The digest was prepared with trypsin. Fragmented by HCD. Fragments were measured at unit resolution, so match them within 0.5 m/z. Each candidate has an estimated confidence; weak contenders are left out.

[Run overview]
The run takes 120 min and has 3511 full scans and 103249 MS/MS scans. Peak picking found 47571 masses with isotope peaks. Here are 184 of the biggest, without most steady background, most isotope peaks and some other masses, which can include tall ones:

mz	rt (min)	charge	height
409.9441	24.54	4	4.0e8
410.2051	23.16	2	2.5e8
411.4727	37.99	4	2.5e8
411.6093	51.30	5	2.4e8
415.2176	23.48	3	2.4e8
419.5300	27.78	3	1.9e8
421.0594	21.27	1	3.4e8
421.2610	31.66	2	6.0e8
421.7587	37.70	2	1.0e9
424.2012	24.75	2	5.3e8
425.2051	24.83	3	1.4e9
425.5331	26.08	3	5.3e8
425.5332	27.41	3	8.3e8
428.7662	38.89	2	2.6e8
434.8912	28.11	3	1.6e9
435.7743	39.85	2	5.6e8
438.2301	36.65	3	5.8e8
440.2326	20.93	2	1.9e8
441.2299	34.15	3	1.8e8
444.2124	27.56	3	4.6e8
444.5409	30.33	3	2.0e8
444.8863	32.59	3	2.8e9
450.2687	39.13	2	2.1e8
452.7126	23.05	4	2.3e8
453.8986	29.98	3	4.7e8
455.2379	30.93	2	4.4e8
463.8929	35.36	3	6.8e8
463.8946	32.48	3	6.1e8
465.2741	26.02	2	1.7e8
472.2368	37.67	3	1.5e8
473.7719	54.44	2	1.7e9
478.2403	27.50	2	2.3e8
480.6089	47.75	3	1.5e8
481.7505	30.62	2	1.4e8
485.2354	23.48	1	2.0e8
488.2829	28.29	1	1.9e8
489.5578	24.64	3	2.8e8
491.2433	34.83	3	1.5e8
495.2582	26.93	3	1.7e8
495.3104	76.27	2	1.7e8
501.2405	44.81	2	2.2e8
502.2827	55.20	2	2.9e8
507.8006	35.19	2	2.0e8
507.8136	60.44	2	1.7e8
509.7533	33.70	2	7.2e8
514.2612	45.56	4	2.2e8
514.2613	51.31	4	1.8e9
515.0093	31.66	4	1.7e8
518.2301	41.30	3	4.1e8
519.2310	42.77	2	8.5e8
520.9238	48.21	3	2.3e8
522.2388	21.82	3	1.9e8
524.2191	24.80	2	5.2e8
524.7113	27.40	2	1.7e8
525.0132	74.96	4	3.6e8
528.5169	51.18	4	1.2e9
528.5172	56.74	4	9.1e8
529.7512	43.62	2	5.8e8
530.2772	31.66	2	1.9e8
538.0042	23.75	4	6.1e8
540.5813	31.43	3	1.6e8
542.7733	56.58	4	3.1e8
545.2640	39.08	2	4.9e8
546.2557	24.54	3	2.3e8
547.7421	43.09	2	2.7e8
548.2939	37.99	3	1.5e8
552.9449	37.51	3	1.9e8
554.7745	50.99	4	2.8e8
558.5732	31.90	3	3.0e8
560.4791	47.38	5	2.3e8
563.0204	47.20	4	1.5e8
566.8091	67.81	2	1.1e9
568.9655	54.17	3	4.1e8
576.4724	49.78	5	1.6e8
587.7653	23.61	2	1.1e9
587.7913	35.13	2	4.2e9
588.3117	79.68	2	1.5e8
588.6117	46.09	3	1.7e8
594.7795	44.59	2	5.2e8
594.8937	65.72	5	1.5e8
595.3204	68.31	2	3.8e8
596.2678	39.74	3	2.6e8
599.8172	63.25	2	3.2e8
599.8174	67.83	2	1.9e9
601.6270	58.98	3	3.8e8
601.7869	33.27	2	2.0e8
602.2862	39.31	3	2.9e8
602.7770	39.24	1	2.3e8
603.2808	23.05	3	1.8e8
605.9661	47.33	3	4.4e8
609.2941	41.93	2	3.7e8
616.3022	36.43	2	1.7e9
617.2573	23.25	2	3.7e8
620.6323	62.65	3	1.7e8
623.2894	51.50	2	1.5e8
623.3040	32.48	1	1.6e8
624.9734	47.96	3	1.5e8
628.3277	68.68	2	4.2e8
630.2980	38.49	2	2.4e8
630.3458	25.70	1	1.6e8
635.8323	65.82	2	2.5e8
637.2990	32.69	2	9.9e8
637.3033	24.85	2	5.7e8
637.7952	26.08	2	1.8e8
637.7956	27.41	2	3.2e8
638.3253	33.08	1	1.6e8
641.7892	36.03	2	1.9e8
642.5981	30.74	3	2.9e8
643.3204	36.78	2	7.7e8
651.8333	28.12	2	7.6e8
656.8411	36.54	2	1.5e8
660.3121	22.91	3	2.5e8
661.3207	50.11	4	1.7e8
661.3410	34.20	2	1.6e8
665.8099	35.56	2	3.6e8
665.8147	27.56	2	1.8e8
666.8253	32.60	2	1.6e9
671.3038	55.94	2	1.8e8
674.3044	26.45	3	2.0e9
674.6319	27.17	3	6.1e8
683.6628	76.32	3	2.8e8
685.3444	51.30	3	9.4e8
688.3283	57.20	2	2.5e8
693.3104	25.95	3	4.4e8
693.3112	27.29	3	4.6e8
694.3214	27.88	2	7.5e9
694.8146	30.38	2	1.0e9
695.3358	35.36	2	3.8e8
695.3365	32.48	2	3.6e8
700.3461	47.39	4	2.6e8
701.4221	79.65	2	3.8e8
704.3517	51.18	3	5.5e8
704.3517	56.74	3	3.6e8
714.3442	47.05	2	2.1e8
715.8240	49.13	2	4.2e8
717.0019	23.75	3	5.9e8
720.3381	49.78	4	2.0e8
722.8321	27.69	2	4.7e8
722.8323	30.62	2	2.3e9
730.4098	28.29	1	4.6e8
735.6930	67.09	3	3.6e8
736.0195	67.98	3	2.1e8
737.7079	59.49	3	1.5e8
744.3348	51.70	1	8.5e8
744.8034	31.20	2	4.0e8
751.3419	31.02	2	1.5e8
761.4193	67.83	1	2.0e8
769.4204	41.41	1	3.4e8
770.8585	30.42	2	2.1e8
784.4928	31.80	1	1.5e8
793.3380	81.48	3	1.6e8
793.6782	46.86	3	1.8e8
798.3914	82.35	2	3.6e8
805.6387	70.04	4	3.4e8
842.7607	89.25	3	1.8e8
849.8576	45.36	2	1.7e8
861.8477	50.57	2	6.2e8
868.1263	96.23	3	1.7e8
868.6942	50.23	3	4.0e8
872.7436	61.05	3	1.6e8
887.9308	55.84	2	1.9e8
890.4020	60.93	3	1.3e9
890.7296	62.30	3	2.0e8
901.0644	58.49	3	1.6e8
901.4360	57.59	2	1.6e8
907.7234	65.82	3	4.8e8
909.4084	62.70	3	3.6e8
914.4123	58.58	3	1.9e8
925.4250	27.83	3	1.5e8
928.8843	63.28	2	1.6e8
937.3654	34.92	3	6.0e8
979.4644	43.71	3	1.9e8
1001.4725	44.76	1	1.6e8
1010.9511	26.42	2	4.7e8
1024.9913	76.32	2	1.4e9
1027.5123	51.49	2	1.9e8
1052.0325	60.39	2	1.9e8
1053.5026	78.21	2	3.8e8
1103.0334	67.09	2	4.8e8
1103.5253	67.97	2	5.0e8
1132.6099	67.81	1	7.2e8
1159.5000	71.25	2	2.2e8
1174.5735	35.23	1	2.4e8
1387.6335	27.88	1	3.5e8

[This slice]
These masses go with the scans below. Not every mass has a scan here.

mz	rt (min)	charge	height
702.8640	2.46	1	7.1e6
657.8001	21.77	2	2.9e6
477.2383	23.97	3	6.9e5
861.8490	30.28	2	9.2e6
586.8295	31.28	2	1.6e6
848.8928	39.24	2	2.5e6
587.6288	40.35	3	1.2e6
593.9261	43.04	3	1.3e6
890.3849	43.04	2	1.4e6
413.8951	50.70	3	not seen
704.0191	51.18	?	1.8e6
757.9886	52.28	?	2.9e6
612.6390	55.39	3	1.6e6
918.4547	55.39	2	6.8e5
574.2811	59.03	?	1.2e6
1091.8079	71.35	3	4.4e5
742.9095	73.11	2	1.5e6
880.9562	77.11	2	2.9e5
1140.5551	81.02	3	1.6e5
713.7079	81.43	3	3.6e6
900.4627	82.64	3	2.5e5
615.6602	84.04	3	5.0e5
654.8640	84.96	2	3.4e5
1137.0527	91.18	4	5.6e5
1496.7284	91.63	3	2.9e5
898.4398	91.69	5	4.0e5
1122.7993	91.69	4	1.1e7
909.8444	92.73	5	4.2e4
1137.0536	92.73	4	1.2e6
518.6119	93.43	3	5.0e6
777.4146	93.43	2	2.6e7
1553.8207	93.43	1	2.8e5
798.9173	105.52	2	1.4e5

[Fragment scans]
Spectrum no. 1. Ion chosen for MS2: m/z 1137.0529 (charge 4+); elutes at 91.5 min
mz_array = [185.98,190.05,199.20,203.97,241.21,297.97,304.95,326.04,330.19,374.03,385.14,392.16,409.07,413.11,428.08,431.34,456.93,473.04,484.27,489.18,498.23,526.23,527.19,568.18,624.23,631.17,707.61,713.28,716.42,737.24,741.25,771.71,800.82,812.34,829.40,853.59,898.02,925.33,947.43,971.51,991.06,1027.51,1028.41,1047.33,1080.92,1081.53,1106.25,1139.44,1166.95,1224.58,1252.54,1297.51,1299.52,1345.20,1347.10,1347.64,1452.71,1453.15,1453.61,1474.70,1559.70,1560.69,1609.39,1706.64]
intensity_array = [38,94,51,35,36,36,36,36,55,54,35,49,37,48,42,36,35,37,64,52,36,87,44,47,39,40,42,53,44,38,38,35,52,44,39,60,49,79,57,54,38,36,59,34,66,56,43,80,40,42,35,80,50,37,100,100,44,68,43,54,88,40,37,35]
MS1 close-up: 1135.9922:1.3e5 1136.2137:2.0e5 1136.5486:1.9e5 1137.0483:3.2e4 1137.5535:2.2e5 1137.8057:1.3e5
Annotated peaks: 484.27 y4, 925.33 y8, 1139.44 y10 +VD, 1559.70 y13 +SWF, 1706.64 y14 +F, 330.19 b3 +DTL, 631.17 b6 +TIS, 1299.52 b12, 829.40 b15^2 +C[Carbamidomethyl]VV, 1560.69 y13 M+1
Likeliest peptide: DTLTISGKPE[Carbamidomethyl]VTC[Carbamidomethyl]VVVDVGQDDPEVQFSWFVDNVEVHTAR (prob. 0.10); DTLTISGK[Carbamidomethyl]PEVTC[Carbamidomethyl]VVVDVGQDDPEVQFSWFVDNVEVHTAR (prob. 0.10); DTLTISGKPEVTC[Carbamidomethyl]VVVDVGQDD[Carbamidomethyl]PEVQFSWFVDNVEVHTAR (prob. 0.05)
The doubt is over which residue is modified.

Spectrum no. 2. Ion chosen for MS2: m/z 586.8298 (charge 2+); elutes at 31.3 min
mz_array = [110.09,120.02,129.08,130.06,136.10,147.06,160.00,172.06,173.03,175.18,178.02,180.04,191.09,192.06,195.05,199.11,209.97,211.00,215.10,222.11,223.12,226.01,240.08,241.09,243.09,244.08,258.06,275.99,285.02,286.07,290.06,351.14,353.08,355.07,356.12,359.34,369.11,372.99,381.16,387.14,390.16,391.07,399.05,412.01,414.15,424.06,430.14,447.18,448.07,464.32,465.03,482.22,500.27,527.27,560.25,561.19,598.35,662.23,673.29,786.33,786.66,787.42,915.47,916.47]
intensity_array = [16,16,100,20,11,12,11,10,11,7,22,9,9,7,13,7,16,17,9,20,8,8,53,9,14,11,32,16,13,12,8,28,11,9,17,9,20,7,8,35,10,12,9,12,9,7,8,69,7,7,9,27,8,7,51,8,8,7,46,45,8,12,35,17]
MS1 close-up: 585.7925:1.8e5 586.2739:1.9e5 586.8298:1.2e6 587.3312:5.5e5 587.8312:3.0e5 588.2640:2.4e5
Annotated peaks: 147.06 y1 +K, 275.99 y2 +E, 390.16 y3 +N, 447.18 y4 +G, 560.25 y5 +I, 673.29 y6 +L, 786.33 y7 +L, 915.47 y8 +E, 258.06 b2 +EK, 387.14 b3 +E, 500.27 b4 +L, 129.08 y1-H2O, 372.99 y3-NH3, 430.14 y4-NH3, 240.08 b2-H2O, 369.11 b3-H2O, 482.22 b4-H2O, 448.07 y4 M+1, 561.19 y5 M+1, 916.47 y8 M+1
Likeliest peptide: EKELLIGNEK (prob. 0.99)

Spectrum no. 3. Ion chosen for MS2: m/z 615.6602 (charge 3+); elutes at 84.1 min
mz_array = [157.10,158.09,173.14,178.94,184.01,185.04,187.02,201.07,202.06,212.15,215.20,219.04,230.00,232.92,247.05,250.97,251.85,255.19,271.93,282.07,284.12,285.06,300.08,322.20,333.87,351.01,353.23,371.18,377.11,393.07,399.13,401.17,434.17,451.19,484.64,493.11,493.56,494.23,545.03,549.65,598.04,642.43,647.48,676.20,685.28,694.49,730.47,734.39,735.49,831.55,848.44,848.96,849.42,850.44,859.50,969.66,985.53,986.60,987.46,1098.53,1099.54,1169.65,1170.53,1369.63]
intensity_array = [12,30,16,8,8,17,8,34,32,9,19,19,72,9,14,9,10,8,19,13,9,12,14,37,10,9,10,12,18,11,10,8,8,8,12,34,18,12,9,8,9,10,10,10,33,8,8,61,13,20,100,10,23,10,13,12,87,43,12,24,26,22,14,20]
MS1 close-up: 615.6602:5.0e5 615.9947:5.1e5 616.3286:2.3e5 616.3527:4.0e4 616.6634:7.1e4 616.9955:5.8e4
Annotated peaks: 322.20 y2 +FR, 451.19 y3 +E, 734.39 y6 +GLL, 848.44 y7 +N, 985.53 y8 +H, 493.11 y8^2, 1098.53 y9 +L, 549.65 y9^2, 1169.65 y10 +A, 1369.63 y12 +SL, 685.28 y12^2, 230.00 b2 +[Carbamidomethyl]-GD, 377.11 b3 +F, 157.10 y1-H2O, 158.09 y1-NH3, 434.17 y3-NH3, 735.49 y6 M+1, 986.60 y8 M+1, 1170.53 y10 M+1
Likeliest peptide: [Carbamidomethyl]-GDFVSLALHNGLLEFR (prob. 0.55); GD[Carbamidomethyl]FVSLALHNGLLEFR (prob. 0.15)
The doubt is over which residue is modified.

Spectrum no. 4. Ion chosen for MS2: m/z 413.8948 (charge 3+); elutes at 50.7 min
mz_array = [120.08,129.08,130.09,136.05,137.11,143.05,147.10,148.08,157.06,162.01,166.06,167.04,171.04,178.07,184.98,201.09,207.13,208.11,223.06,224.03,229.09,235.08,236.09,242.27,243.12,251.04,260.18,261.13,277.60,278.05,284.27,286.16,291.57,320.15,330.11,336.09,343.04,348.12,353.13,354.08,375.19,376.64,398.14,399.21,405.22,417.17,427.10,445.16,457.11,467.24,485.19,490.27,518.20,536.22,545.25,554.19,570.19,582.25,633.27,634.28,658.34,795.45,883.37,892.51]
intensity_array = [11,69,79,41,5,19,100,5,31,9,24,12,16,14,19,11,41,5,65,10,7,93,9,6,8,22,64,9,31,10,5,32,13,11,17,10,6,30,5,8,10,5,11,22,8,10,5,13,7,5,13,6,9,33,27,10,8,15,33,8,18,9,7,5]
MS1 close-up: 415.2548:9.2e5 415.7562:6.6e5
Annotated peaks: 147.10 y1 +K, 260.18 y2 +I, 545.25 y4 +RE, 795.45 y6 +LH, 398.14 y6^2, 201.09 b2 +SI, 330.11 b3 +E, 445.16 b4 +D, 348.12 b6^2 +LH, 129.08 y1-H2O, 242.27 y2-H2O, 243.12 y2-NH3, 892.51 y7-H2O, 427.10 b4-H2O, 417.17 a4 or b7-H2O^2
Likeliest peptide: SIEDLHREIK (prob. 0.98)

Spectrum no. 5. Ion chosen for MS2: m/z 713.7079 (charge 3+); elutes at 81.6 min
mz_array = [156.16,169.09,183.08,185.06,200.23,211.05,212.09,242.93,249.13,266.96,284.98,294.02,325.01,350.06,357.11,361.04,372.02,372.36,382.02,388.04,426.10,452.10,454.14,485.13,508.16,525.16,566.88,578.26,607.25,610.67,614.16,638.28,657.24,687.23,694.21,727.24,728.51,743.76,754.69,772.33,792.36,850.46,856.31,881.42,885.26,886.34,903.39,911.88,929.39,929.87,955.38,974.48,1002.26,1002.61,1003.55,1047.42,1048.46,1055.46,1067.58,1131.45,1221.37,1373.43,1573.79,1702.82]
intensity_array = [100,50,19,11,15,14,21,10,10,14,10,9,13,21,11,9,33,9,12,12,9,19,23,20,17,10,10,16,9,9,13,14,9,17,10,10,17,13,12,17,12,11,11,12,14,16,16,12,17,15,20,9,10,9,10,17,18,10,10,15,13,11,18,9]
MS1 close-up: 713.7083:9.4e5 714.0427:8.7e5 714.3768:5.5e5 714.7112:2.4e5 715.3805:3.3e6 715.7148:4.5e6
Annotated peaks: 156.16 y1 +H, 284.98 y2 +E, 372.02 y3 +S, 485.13 y4 +L, 614.16 y5 +E, 727.24 y6 +I, 856.31 y7 +E, 955.38 y8 +V, 610.67 y10^2 +HQ, 881.42 y15^2, 929.39 y16^2 +P, 169.09 b2 +AP, 266.96 y2-H2O, 578.26 a6
Likeliest peptide: APLPNLEALHQVEIELSEH (prob. 0.99)

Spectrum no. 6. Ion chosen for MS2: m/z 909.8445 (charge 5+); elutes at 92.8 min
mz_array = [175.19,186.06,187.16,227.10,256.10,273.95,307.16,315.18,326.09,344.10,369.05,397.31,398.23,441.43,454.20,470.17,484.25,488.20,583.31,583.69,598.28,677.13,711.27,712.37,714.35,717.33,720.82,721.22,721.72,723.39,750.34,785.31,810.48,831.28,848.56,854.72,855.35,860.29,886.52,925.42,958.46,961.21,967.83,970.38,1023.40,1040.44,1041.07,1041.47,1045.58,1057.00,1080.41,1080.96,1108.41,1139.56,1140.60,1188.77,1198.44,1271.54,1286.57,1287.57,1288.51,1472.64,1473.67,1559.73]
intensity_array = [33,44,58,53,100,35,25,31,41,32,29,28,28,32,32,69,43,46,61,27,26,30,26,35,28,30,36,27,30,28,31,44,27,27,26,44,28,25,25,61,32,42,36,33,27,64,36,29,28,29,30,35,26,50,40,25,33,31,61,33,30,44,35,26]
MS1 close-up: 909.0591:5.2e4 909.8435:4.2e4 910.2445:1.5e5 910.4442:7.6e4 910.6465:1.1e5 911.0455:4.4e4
Annotated peaks: 175.19 y1 +R, 484.25 y4 +HTA, 583.31 y5 +V, 712.37 y6 +E, 925.42 y8 +NV, 1040.44 y9 +D, 1139.56 y10 +V, 1286.57 y11 +F, 1472.64 y12 +W, 1559.73 y13 +S, 273.95 b2 +[Carbamidomethyl]-DT, 488.20 b4 +LT, 970.38 b9, 1198.44 b11 +EV, 1023.40 y9-NH3, 256.10 b2-H2O, 369.05 b3-H2O, 470.17 b4-H2O, 855.35 b8-H2O, 1140.60 y10 M+1, 1287.57 y11 M+1, 1473.67 y12 M+1
Likeliest peptide: [Carbamidomethyl]-DTLTISGKPEVTC[Carbamidomethyl]VVVDVGQDDPEVQFSWFVDNVEVHTAR (prob. 0.25); D[Carbamidomethyl]TLTISGKPEVTC[Carbamidomethyl]VVVDVGQDDPEVQFSWFVDNVEVHTAR (prob. 0.10)
The doubt is over which residue is modified.

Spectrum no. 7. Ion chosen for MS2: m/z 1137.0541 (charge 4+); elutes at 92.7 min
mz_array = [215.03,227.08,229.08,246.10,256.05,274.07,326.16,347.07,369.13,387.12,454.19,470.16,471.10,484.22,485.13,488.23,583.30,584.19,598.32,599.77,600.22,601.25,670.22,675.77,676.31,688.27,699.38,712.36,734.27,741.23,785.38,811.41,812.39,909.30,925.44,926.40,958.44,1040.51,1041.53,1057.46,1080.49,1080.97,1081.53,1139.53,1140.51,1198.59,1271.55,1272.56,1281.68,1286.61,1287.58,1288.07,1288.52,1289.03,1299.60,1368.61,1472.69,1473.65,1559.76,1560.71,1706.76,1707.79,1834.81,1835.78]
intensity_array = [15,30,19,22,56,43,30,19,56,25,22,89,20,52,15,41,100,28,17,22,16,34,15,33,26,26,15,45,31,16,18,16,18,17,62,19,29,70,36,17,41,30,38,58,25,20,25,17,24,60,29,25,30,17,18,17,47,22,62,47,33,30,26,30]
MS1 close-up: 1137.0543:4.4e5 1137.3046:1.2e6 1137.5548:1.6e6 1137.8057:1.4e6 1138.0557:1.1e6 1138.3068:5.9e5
Annotated peaks: 246.10 y2 +AR, 347.07 y3 +T, 484.22 y4 +H, 583.30 y5 +V, 712.36 y6 +E, 811.41 y7 +V, 925.44 y8 +N, 1040.51 y9 +D, 1139.53 y10 +V, 1286.61 y11 +F, 1472.69 y12 +W, 1559.76 y13 +S, 1706.76 y14 +F, 1834.81 y15 +Q, 1080.49 y18^2 +PEV, 1288.52 y22^2, 274.07 b2 +[Carbamidomethyl]-DT, 387.12 b3 +L, 488.23 b4 +T, 601.25 b5 +I, 688.27 b6 +S, 1198.59 b11, 599.77 b11^2, 1299.60 b12 +T, 229.08 y2-NH3, 256.05 b2-H2O, 369.13 b3-H2O, 470.16 b4-H2O, 670.22 b6-H2O, 1281.68 b12-H2O, 1271.55 a12, 471.10 b4-H2O M+1, 485.13 y4 M+1, 584.19 y5 M+1, 926.40 y8 M+1, 1041.53 y9 M+1, 1140.51 y10 M+1, 1287.58 y11 M+1, 1473.65 y12 M+1, 1560.71 y13 M+1, 1707.79 y14 M+1, 1835.78 y15 M+1
Likeliest peptide: [Carbamidomethyl]-DTLTISGKPEVTC[Carbamidomethyl]VVVDVGQDDPEVQFSWFVDNVEVHTAR (prob. 0.55); D[Carbamidomethyl]TLTISGKPEVTC[Carbamidomethyl]VVVDVGQDDPEVQFSWFVDNVEVHTAR (prob. 0.15)
The doubt is over which residue is modified.

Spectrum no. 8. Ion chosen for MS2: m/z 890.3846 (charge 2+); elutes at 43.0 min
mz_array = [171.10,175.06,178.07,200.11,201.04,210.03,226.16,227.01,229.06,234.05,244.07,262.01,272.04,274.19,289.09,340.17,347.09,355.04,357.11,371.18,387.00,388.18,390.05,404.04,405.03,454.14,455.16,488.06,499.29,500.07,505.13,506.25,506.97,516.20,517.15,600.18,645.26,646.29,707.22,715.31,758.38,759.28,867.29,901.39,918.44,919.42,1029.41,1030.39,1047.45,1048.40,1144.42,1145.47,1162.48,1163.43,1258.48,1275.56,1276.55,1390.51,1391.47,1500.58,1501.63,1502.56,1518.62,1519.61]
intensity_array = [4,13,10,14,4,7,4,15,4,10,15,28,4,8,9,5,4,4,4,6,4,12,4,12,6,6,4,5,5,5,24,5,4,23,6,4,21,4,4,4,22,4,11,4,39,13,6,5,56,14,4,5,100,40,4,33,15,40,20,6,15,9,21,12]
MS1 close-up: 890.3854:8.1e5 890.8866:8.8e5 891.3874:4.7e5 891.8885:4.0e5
Annotated peaks: 175.06 y1 +R, 274.19 y2 +V, 388.18 y3 +N, 516.20 y4 +Q, 645.26 y5 +E, 758.38 y6 +L, 918.44 y7 +C[Carbamidomethyl], 1047.45 y8 +E, 1162.48 y9 +D, 1275.56 y10 +I, 1390.51 y11 +D, 1518.62 y12 +Q, 262.01 b2 +TC[Carbamidomethyl], 390.05 b3 +Q, 505.13 b4 +D, 371.18 y3-NH3, 499.29 y4-NH3, 901.39 y7-NH3, 1029.41 y8-H2O, 1144.42 y9-H2O, 1145.47 y9-NH3, 1258.48 y10-NH3, 1500.58 y12-H2O, 1501.63 y12-NH3, 244.07 b2-H2O, 488.06 b4-NH3, 600.18 b5-H2O, 715.31 b6-H2O, 234.05 a2, 506.25 b4 M+1, 517.15 y4 M+1, 646.29 y5 M+1, 759.28 y6 M+1, 919.42 y7 M+1, 1048.40 y8 M+1, 1163.43 y9 M+1, 1276.55 y10 M+1, 1391.47 y11 M+1, 1502.56 y12-NH3 M+1, 1519.61 y12 M+1
Likeliest peptide: TC[Carbamidomethyl]QDIDEC[Carbamidomethyl]LEQNVR (prob. 0.99)

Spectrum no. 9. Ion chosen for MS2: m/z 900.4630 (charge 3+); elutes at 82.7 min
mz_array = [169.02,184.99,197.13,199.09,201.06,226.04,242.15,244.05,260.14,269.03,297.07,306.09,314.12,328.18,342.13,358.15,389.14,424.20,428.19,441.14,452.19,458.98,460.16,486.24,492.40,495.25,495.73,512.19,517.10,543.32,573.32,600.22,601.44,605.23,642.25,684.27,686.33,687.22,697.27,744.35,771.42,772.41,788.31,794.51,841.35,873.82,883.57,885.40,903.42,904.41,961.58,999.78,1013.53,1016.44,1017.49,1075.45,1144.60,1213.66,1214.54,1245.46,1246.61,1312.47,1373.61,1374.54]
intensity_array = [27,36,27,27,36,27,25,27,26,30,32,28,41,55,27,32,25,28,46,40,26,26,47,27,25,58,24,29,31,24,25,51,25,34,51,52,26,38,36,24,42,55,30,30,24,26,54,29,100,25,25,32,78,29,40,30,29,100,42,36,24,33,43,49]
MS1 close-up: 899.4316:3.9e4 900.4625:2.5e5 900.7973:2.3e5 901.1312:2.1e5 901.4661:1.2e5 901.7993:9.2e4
Annotated peaks: 260.14 y2 +LK, 389.14 y3 +E, 460.16 y4 +A, 573.32 y5 +I, 772.41 y7 +AQ, 1013.53 y9 +LQ, 1213.66 y11 +AE, 428.19 b3 +[Carbamidomethyl]-KLE, 600.22 b5 +GD, 788.31 b7 +ST, 903.42 b8 +D, 452.19 b8^2, 1016.44 b9 +L, 1245.46 b11 +ND, 1373.61 b12 +Q, 744.35 b13^2 +I, 999.78 b18^2, 242.15 y2-H2O, 885.40 b8-H2O, 687.22 b6 or b12^2, 904.41 b8 M+1, 1214.54 y11 M+1, 1246.61 b11 M+1
Likeliest peptide: [Carbamidomethyl]-KLEGDSTDLNDQIAELQAQIAELK (prob. 0.65); K[Carbamidomethyl]LEGDSTDLNDQIAELQAQIAELK (prob. 0.05)
The doubt is over which residue is modified.

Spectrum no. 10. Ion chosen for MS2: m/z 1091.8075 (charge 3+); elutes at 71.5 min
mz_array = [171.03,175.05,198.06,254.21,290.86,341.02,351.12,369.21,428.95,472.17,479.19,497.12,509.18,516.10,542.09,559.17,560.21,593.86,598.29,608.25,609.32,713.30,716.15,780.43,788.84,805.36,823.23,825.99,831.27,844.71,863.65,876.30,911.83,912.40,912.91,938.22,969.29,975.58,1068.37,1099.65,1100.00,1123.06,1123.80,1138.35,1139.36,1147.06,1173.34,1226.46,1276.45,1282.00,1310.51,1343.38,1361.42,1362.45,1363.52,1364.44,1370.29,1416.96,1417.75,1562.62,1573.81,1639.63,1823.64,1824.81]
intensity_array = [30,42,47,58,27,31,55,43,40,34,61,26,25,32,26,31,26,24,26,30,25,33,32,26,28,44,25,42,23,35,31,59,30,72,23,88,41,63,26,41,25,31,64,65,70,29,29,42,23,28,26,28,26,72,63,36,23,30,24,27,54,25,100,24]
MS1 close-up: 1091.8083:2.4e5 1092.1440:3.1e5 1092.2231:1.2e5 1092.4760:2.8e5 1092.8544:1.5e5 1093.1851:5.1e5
Annotated peaks: 175.05 y1 +R, 805.36 y6, 975.58 y8 +AV, 1138.35 y9 +Y, 1362.45 y11 +SH, 1562.62 y13 +TV, 863.65 y14^2 +Y, 912.40 y15^2 +P, 608.25 y15^3, 969.29 y16^2 +D, 1123.06 y18^2 +C[Carbamidomethyl]F, 1282.00 y21^2 +DDS, 1068.37 b19^2, 497.12 b5-NH3, 1363.52 y11 M+1
Likeliest peptide: QGLSQPTDDSC[Carbamidomethyl]FDPYTVSHYAVGEEWER (prob. 0.90)

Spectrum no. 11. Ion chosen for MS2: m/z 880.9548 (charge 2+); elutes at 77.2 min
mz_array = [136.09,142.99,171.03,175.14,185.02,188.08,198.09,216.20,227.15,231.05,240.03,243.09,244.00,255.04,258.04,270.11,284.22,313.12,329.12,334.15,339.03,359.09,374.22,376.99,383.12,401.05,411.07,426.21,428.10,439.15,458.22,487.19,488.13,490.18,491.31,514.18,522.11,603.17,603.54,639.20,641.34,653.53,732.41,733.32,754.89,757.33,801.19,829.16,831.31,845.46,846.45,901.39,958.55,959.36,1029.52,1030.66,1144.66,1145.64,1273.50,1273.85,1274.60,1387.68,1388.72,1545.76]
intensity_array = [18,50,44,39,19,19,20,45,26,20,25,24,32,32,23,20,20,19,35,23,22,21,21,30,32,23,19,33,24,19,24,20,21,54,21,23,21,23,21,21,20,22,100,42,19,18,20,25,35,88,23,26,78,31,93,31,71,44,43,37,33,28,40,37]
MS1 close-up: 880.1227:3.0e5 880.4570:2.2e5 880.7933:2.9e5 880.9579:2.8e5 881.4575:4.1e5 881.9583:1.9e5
Annotated peaks: 175.14 y1 +R, 376.99 y3 +TT, 490.18 y4 +L, 603.17 y5 +I, 845.46 y7 +IE, 958.55 y8 +L, 1029.52 y9 +A, 1144.66 y10 +D, 1273.50 y11 +E, 1387.68 y12 +N, 1545.76 y14 +GT, 216.20 b2 +[Carbamidomethyl]-GT, 374.22 b4 +GT, 488.13 b5 +N, 258.04 y2-H2O, 359.09 y3-H2O, 198.09 b2-H2O, 255.04 b3-H2O, 188.08 a2, 732.41 y6 or b7, 491.31 y4 M+1, 846.45 y7 M+1, 959.36 y8 M+1, 1030.66 y9 M+1, 1145.64 y10 M+1
Likeliest peptide: [Carbamidomethyl]-GTGTNEDALIEILTTR (prob. 0.70)

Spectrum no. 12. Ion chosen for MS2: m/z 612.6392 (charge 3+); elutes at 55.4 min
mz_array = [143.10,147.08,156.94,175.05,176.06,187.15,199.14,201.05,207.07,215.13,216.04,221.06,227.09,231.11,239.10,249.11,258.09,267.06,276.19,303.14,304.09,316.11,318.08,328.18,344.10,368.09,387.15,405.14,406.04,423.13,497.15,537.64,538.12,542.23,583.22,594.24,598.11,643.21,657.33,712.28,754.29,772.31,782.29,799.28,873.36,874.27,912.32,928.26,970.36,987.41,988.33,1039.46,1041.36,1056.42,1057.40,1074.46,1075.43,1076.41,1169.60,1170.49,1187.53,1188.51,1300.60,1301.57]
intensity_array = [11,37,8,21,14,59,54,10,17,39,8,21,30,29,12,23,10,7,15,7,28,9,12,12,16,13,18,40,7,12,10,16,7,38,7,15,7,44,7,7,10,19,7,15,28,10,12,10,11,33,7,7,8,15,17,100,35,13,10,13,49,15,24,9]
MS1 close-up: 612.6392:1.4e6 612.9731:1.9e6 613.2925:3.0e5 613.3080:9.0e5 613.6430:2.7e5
Annotated peaks: 147.08 y1 +K, 276.19 y2 +E, 405.14 y3 +E, 542.23 y4 +H, 643.21 y5 +T, 772.31 y6 +E, 873.36 y7 +T, 987.41 y8 +N, 1074.46 y9 +S, 537.64 y9^2, 1187.53 y10 +L, 594.24 y10^2, 1300.60 y11 +L, 175.05 b2 +SS, 423.13 b4 +FT, 258.09 y2-H2O, 754.29 y6-H2O, 970.36 y8-NH3, 1056.42 y9-H2O, 1057.40 y9-NH3, 1170.49 y10-NH3, 156.94 b2-H2O, 304.09 b3-H2O, 387.15 y3-H2O or y6^2, 406.04 y3 M+1, 874.27 y7 M+1, 988.33 y8 M+1, 1075.43 y9 M+1, 1188.51 y10 M+1, 1301.57 y11 M+1
Likeliest peptide: SSFTILLSNTETHEEK (prob. 0.99)

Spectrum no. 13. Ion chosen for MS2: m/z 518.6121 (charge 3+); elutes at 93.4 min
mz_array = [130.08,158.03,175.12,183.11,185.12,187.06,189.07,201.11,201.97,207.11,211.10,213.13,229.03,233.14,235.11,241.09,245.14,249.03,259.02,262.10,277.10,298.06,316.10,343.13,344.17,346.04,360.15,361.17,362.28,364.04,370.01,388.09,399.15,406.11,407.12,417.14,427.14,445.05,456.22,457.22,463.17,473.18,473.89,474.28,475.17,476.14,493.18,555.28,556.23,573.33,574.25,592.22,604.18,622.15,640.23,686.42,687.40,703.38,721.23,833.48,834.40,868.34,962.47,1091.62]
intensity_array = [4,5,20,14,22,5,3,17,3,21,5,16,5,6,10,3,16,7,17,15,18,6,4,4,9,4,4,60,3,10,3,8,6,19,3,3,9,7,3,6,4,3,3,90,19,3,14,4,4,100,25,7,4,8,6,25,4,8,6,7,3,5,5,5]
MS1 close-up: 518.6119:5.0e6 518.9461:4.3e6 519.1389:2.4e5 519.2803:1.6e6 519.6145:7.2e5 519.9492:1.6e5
Annotated peaks: 175.12 y1 +R, 262.10 y2 +S, 361.17 y3 +V, 474.28 y4 +L, 573.33 y5 +V, 686.42 y6 +I, 833.48 y7 +F, 417.14 y7^2, 962.47 y8 +E, 1091.62 y9 +E, 229.03 b2 +EV, 316.10 b3 +S, 463.17 b4 +F, 592.22 b5 +E, 721.23 b6 +E, 868.34 b7 +F, 158.03 y1-NH3, 245.14 y2-NH3, 343.13 y3-H2O, 456.22 y4-H2O, 457.22 y4-NH3, 555.28 y5-H2O, 211.10 b2-H2O, 298.06 b3-H2O, 201.11 a2, 344.17 y3-NH3 or y6^2, 362.28 y3 M+1, 475.17 y4 M+1, 687.40 y6 M+1, 834.40 y7 M+1
Likeliest peptide: EVSFEEFIVLVSR (prob. 0.99)

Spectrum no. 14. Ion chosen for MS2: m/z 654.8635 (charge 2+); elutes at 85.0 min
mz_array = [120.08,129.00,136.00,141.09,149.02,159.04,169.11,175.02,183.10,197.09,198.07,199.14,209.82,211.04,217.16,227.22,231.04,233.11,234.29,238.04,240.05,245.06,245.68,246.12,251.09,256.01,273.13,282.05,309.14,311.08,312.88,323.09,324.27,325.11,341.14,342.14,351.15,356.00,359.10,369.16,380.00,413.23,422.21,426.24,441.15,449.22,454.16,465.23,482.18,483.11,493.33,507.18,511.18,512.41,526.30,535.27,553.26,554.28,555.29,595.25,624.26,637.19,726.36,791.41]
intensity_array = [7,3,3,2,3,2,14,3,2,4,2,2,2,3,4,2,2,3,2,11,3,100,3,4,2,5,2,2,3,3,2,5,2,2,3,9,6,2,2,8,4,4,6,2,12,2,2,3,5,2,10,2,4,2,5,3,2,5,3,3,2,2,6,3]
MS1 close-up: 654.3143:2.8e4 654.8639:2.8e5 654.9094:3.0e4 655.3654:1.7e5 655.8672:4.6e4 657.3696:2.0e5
Annotated peaks: 245.06 y2 +PE, 441.15 y4 +PV, 240.05 b3 +AAP, 311.08 b4 +A, 511.18 b6 +SI, 624.26 b7 +L, 493.33 b6-H2O, 120.08 imm. F
Likeliest peptide: AAPASILPFPVPE (prob. 0.98)

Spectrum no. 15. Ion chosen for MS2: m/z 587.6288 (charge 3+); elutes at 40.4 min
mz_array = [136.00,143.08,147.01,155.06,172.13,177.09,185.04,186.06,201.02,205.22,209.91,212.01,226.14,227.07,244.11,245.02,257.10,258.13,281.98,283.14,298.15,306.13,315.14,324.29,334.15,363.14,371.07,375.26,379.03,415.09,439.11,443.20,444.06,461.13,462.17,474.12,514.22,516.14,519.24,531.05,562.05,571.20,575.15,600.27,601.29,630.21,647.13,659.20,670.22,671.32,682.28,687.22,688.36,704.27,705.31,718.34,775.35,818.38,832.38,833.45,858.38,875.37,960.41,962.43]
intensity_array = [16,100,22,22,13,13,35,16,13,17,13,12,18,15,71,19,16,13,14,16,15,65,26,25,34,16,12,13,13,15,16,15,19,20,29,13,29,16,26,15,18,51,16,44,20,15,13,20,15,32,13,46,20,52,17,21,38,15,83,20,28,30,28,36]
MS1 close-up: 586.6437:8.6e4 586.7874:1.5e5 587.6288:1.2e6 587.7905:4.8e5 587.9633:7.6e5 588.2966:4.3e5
Annotated peaks: 147.01 y1 +K, 244.11 y2 +P, 315.14 y3 +A, 443.20 y4 +Q, 514.22 y5 +A, 571.20 y6 +G, 718.34 y7 +F, 775.35 y8 +G, 832.38 y9 +G, 960.41 y11 +GA, 334.15 b2 +[Carbamidomethyl]-LY, 462.17 b3 +Q, 519.24 b4 +G, 704.27 b7 +AGG, 858.38 b9 +PG, 226.14 y2-H2O, 298.15 y3-NH3, 630.21 b6-NH3, 687.22 b7-NH3, 143.08 a1, 306.13 a2, 136.00 imm. Y, 688.36 b7-NH3 M+1, 705.31 b7 M+1, 833.45 y9 M+1
Likeliest peptide: [Carbamidomethyl]-LYQGAGGPGAGGFGAQAPK (prob. 0.70)

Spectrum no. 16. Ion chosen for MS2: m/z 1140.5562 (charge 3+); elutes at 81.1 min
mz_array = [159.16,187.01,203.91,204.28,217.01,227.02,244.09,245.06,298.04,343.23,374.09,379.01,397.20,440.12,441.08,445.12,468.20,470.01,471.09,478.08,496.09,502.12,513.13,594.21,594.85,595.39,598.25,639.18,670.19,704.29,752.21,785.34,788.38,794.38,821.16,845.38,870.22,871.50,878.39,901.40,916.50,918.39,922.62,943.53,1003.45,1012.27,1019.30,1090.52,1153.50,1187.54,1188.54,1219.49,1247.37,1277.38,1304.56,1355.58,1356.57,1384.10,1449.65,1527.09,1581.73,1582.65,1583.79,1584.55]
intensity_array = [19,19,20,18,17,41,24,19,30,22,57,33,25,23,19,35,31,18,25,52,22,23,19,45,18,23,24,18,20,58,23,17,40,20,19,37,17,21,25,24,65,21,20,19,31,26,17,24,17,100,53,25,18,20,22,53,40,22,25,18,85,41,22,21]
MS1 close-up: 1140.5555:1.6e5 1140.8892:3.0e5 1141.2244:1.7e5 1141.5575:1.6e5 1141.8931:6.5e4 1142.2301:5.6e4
Annotated peaks: 704.29 y6, 916.50 y8 +PD, 1003.45 y9 +S, 502.12 y9^2, 1090.52 y10 +S, 1187.54 y11 +P, 594.21 y11^2, 1355.58 y13 +PA, 1581.73 y15 +PE, 397.20 b4, 496.09 b5 +V, 1153.50 b11, 468.20 a5, 918.39 y18-NH3^2 or y18-H2O^2, 1188.54 y11 M+1, 1356.57 y13 M+1, 1582.65 y15 M+1
Likeliest peptide: [Gln->pyro-Glu]-QVVSVVQDEDAGLPFEAAPEPAPSSPDSVTELR (prob. 0.90)

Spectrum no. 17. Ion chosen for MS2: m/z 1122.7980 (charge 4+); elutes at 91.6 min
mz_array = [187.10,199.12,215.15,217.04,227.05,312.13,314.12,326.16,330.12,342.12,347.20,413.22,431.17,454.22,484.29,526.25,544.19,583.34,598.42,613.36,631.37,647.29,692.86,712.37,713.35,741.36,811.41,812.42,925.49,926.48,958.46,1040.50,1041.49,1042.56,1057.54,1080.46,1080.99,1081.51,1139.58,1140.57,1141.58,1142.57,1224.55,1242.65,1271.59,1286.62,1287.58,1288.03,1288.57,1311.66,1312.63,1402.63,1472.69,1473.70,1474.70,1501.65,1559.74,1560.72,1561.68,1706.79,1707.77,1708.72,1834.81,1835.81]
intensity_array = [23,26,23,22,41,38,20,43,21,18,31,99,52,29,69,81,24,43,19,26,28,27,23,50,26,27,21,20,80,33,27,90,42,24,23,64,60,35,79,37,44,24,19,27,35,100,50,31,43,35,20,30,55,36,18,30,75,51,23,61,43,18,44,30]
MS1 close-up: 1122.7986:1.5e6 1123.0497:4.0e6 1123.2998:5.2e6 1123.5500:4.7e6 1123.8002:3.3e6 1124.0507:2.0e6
Annotated peaks: 347.20 y3 +TAR, 484.29 y4 +H, 583.34 y5 +V, 712.37 y6 +E, 811.41 y7 +V, 925.49 y8 +N, 1040.50 y9 +D, 1139.58 y10 +V, 1286.62 y11 +F, 1472.69 y12 +W, 1559.74 y13 +S, 1706.79 y14 +F, 1834.81 y15 +Q, 1080.46 y18^2 +PEV, 1288.03 y22^2, 217.04 b2 +DT, 330.12 b3 +L, 431.17 b4 +T, 544.19 b5 +I, 631.37 b6 +S, 1141.58 b11, 1242.65 b12 +T, 1402.63 b13 +C[Carbamidomethyl], 1501.65 b14 +V, 199.12 b2-H2O, 312.13 b3-H2O, 413.22 b4-H2O, 526.25 b5-H2O, 1224.55 b12-H2O, 692.86 b13-H2O^2, 713.35 y6 M+1, 926.48 y8 M+1, 1041.49 y9 M+1, 1140.57 y10 M+1, 1142.57 b11 M+1, 1287.58 y11 M+1, 1473.70 y12 M+1, 1560.72 y13 M+1, 1707.77 y14 M+1, 1835.81 y15 M+1
Likeliest peptide: DTLTISGKPEVTC[Carbamidomethyl]VVVDVGQDDPEVQFSWFVDNVEVHTAR (prob. 0.99)

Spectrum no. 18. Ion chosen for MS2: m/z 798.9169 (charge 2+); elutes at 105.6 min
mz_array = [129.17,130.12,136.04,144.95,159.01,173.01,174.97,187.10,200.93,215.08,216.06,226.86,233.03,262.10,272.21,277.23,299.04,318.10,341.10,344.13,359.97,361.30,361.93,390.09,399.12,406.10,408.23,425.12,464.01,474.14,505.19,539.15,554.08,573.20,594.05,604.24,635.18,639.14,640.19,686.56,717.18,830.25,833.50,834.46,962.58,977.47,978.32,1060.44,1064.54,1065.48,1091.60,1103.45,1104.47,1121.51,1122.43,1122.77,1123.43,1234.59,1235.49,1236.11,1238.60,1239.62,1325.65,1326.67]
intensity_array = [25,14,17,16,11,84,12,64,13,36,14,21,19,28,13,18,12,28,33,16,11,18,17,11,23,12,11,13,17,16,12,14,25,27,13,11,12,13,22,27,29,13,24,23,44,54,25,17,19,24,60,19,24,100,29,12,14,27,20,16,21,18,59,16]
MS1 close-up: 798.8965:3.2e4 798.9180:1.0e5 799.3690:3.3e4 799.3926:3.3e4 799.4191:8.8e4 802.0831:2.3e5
Compared with scan 13, this peptide measures about 43.00 Da heavier. Recurring here: that scan's y2, y3, y4, y5, y6, y7, y8 and y9. Moved by the same mass: that scan's b2 to 272.21, b5 to 635.18.
Annotated peaks: 174.97 y1 +R, 262.10 y2 +S, 361.30 y3 +V, 474.14 y4 +L, 573.20 y5 +V, 686.56 y6 +I, 833.50 y7 +F, 962.58 y8 +E, 1091.60 y9 +E, 1238.60 y10 +F, 1325.65 y11 +S, 173.01 b1 +[Carbamyl]-E, 272.21 b2 +V, 635.18 b5 +SFE, 344.13 y3-NH3, 341.10 b3-H2O, 144.95 a1, 1239.62 y10 M+1, 1326.67 y11 M+1
Likeliest peptide: [Carbamyl]-EVSFEEFIVLVSR (prob. 0.90)

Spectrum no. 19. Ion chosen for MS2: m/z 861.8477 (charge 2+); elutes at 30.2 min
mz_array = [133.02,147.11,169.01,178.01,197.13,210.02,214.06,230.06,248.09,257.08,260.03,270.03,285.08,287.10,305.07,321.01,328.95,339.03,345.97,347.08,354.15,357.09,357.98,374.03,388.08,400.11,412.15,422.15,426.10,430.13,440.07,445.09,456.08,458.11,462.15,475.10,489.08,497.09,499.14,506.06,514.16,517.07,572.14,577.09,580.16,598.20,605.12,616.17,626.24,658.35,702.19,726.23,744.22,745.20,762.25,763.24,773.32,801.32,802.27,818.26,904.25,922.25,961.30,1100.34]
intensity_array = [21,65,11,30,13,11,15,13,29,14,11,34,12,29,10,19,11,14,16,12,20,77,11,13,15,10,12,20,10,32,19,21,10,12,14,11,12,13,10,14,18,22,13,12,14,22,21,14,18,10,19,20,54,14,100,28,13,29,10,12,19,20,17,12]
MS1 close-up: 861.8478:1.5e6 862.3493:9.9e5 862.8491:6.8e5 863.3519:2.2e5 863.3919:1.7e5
Annotated peaks: 147.11 y1 +Q, 248.09 y2 +T, 305.07 y3 +G, 762.25 y8, 922.25 y9 +C[Carbamidomethyl], 214.06 b3 +VGG, 285.08 b4 +A, 445.09 b5 +C[Carbamidomethyl], 605.12 b6 +C[Carbamidomethyl], 702.19 b7 +P, 801.32 b8 +V, 961.30 b9 +C[Carbamidomethyl], 230.06 y2-H2O, 287.10 y3-H2O, 388.08 y4-H2O, 475.10 y5-H2O, 904.25 y9-H2O, 257.08 a4, 577.09 a6, 773.32 a8, 763.24 y8 M+1, 802.27 b8 M+1
Likeliest peptide: VGGAC[Carbamidomethyl]C[Carbamidomethyl]PVC[Carbamidomethyl]PGDSTGTQ (prob. 0.99)

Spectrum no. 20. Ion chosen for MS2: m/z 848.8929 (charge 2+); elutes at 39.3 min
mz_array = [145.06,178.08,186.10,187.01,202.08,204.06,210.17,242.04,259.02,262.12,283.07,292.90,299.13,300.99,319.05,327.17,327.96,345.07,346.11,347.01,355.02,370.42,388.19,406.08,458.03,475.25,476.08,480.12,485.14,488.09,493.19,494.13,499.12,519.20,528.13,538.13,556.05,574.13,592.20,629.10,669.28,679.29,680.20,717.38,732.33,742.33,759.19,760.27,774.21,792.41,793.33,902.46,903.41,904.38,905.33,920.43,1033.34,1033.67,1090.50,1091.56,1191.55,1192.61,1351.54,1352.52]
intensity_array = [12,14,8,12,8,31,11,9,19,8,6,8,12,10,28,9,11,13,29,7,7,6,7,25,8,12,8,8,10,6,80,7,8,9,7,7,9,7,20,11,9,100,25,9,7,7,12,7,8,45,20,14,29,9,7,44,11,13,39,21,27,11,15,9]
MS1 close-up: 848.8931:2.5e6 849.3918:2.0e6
Annotated peaks: 204.06 y2 +GK, 319.05 y3 +D, 406.08 y4 +S, 493.19 y5 +S, 592.20 y6 +V, 679.29 y7 +S, 792.41 y8 +I, 920.43 y9 +Q, 1033.34 y10 +I, 1090.50 y11 +G, 1191.55 y12 +T, 1351.54 y13 +C[Carbamidomethyl], 145.06 b2 +SG, 259.02 b3 +N, 346.11 b4 +S, 905.33 b9, 186.10 y2-H2O, 187.01 y2-NH3, 300.99 y3-H2O, 574.13 y6-H2O, 774.21 y8-H2O, 902.46 y9-H2O, 903.41 y9-NH3, 242.04 b3-NH3, 327.96 b4-H2O, 488.09 b5-H2O, 759.19 b8-H2O, 494.13 y5 M+1, 680.20 y7 M+1, 793.33 y8 M+1, 904.38 y9-NH3 M+1, 1091.56 y11 M+1, 1192.61 y12 M+1, 1352.52 y13 M+1
Likeliest peptide: SGNSC[Carbamidomethyl]TGIQISVSSDGK (prob. 0.99)

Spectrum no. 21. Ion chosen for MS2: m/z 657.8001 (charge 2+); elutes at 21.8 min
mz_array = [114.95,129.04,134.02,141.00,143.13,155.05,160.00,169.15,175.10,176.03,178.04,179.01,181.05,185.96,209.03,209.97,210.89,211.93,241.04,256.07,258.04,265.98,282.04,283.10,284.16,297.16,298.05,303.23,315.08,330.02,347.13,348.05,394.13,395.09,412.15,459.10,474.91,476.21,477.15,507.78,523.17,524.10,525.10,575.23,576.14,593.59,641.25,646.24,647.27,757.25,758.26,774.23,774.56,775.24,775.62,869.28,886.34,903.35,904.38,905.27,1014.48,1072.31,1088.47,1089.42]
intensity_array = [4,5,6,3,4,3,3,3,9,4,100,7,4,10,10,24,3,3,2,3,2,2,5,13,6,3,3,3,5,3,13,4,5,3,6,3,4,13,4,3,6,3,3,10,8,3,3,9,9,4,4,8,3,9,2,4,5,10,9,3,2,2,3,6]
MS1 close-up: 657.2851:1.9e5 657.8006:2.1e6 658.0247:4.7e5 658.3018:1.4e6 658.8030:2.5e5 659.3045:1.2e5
Annotated peaks: 175.10 y1 +R, 347.13 y3 +GD, 476.21 y4 +E, 575.23 y5 +V, 646.24 y6 +A, 903.35 y8 +EQ, 1088.47 y10 +GQ, 412.15 b4, 330.02 y3-NH3, 459.10 y4-NH3, 757.25 y7-NH3, 886.34 y8-NH3, 1014.48 y9-NH3, 209.03 b2-H2O, 394.13 b4-H2O, 523.17 b5-H2O, 256.07 a3, 641.25 a6, 477.15 y4 M+1
Likeliest peptide: EPGQEQAVEGDR (prob. 0.99)

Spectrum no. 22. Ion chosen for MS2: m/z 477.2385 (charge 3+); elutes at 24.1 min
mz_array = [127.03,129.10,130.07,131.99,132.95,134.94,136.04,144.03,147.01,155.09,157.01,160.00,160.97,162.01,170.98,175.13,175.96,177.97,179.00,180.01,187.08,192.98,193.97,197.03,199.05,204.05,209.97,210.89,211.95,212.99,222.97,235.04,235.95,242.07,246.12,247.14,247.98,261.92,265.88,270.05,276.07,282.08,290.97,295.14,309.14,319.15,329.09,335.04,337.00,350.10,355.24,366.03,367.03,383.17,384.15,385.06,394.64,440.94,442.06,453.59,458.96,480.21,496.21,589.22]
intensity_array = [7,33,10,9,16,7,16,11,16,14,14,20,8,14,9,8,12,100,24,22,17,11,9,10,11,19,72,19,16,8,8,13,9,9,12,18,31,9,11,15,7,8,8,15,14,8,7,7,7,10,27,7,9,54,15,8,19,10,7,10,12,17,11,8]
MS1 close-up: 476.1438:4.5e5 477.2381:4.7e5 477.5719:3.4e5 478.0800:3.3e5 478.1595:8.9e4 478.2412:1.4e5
Annotated peaks: 147.01 y1 +K, 204.05 y2 +G, 319.15 y3 +D, 270.05 b2 +RL, 383.17 b3 +I, 480.21 b4 +P, 309.14 b5^2 +H, 394.64 b7^2 +NG, 242.07 a2, 355.24 a3, 129.10 a1 or y1-H2O, 136.04 imm. Y, 384.15 b3 M+1
Likeliest peptide: RLIPHNGYC[Carbamidomethyl]DGK (prob. 0.99)

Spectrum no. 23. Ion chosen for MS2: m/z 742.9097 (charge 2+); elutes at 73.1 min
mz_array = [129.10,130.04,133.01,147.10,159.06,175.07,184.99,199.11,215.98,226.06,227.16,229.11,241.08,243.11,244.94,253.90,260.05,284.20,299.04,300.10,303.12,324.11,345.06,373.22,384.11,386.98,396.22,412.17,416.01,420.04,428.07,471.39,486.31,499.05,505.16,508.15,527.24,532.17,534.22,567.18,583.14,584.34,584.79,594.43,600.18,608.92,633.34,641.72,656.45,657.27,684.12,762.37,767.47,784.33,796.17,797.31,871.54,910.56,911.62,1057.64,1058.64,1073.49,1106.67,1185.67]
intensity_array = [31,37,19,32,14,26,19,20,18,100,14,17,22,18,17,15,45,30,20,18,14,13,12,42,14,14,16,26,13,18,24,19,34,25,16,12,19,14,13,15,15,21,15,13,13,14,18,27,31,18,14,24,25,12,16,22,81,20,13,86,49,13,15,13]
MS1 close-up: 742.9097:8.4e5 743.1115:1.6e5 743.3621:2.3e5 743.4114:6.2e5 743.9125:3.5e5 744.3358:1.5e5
Annotated peaks: 147.10 y1 +K, 260.05 y2 +L, 373.22 y3 +L, 486.31 y4 +I, 656.45 y6 +GL, 871.54 y8 +SQ, 1057.64 y9 +W, 1185.67 y10 +Q, 300.10 b3 +DSP, 428.07 b4 +Q, 129.10 y1-H2O, 130.04 y1-NH3, 243.11 y2-NH3, 767.47 y7-NH3, 184.99 b2-H2O, 175.07 a2, 159.06 imm. W, 1058.64 y9 M+1
Likeliest peptide: DSPQWSQGLILLK (prob. 0.99)

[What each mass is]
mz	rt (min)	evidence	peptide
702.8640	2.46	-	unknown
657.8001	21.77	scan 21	EPGQEQAVEGDR
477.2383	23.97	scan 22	RLIPHNGYC[Carbamidomethyl]DGK
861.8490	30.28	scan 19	VGGAC[Carbamidomethyl]C[Carbamidomethyl]PVC[Carbamidomethyl]PGDSTGTQ
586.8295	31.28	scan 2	EKELLIGNEK
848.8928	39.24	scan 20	SGNSC[Carbamidomethyl]TGIQISVSSDGK
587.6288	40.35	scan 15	[Carbamidomethyl]-LYQGAGGPGAGGFGAQAPK (uncertain)
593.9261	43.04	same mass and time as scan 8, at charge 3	TC[Carbamidomethyl]QDIDEC[Carbamidomethyl]LEQNVR
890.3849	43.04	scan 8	TC[Carbamidomethyl]QDIDEC[Carbamidomethyl]LEQNVR
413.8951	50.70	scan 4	SIEDLHREIK
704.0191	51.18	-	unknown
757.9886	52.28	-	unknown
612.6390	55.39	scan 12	SSFTILLSNTETHEEK
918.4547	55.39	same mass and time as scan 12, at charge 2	SSFTILLSNTETHEEK
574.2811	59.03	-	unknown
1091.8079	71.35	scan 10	QGLSQPTDDSC[Carbamidomethyl]FDPYTVSHYAVGEEWER
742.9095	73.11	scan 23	DSPQWSQGLILLK
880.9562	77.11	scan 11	[Carbamidomethyl]-GTGTNEDALIEILTTR (uncertain)
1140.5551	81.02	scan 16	[Gln->pyro-Glu]-QVVSVVQDEDAGLPFEAAPEPAPSSPDSVTELR
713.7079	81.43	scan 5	APLPNLEALHQVEIELSEH
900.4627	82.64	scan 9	[Carbamidomethyl]-KLEGDSTDLNDQIAELQAQIAELK (uncertain)
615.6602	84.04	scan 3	[Carbamidomethyl]-GDFVSLALHNGLLEFR (uncertain)
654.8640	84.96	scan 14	AAPASILPFPVPE
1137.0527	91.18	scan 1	DTLTISGKPE[Carbamidomethyl]VTC[Carbamidomethyl]VVVDVGQDDPEVQFSWFVDNVEVHTAR (only a guess)
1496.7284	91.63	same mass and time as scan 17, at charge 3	DTLTISGKPEVTC[Carbamidomethyl]VVVDVGQDDPEVQFSWFVDNVEVHTAR
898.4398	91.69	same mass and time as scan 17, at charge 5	DTLTISGKPEVTC[Carbamidomethyl]VVVDVGQDDPEVQFSWFVDNVEVHTAR
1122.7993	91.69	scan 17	DTLTISGKPEVTC[Carbamidomethyl]VVVDVGQDDPEVQFSWFVDNVEVHTAR
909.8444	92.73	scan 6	[Carbamidomethyl]-DTLTISGKPEVTC[Carbamidomethyl]VVVDVGQDDPEVQFSWFVDNVEVHTAR (only a guess)
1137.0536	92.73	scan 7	[Carbamidomethyl]-DTLTISGKPEVTC[Carbamidomethyl]VVVDVGQDDPEVQFSWFVDNVEVHTAR (uncertain)
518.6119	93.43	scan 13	EVSFEEFIVLVSR
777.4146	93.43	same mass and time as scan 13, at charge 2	EVSFEEFIVLVSR
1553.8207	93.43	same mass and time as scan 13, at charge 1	EVSFEEFIVLVSR
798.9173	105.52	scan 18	[Carbamyl]-EVSFEEFIVLVSR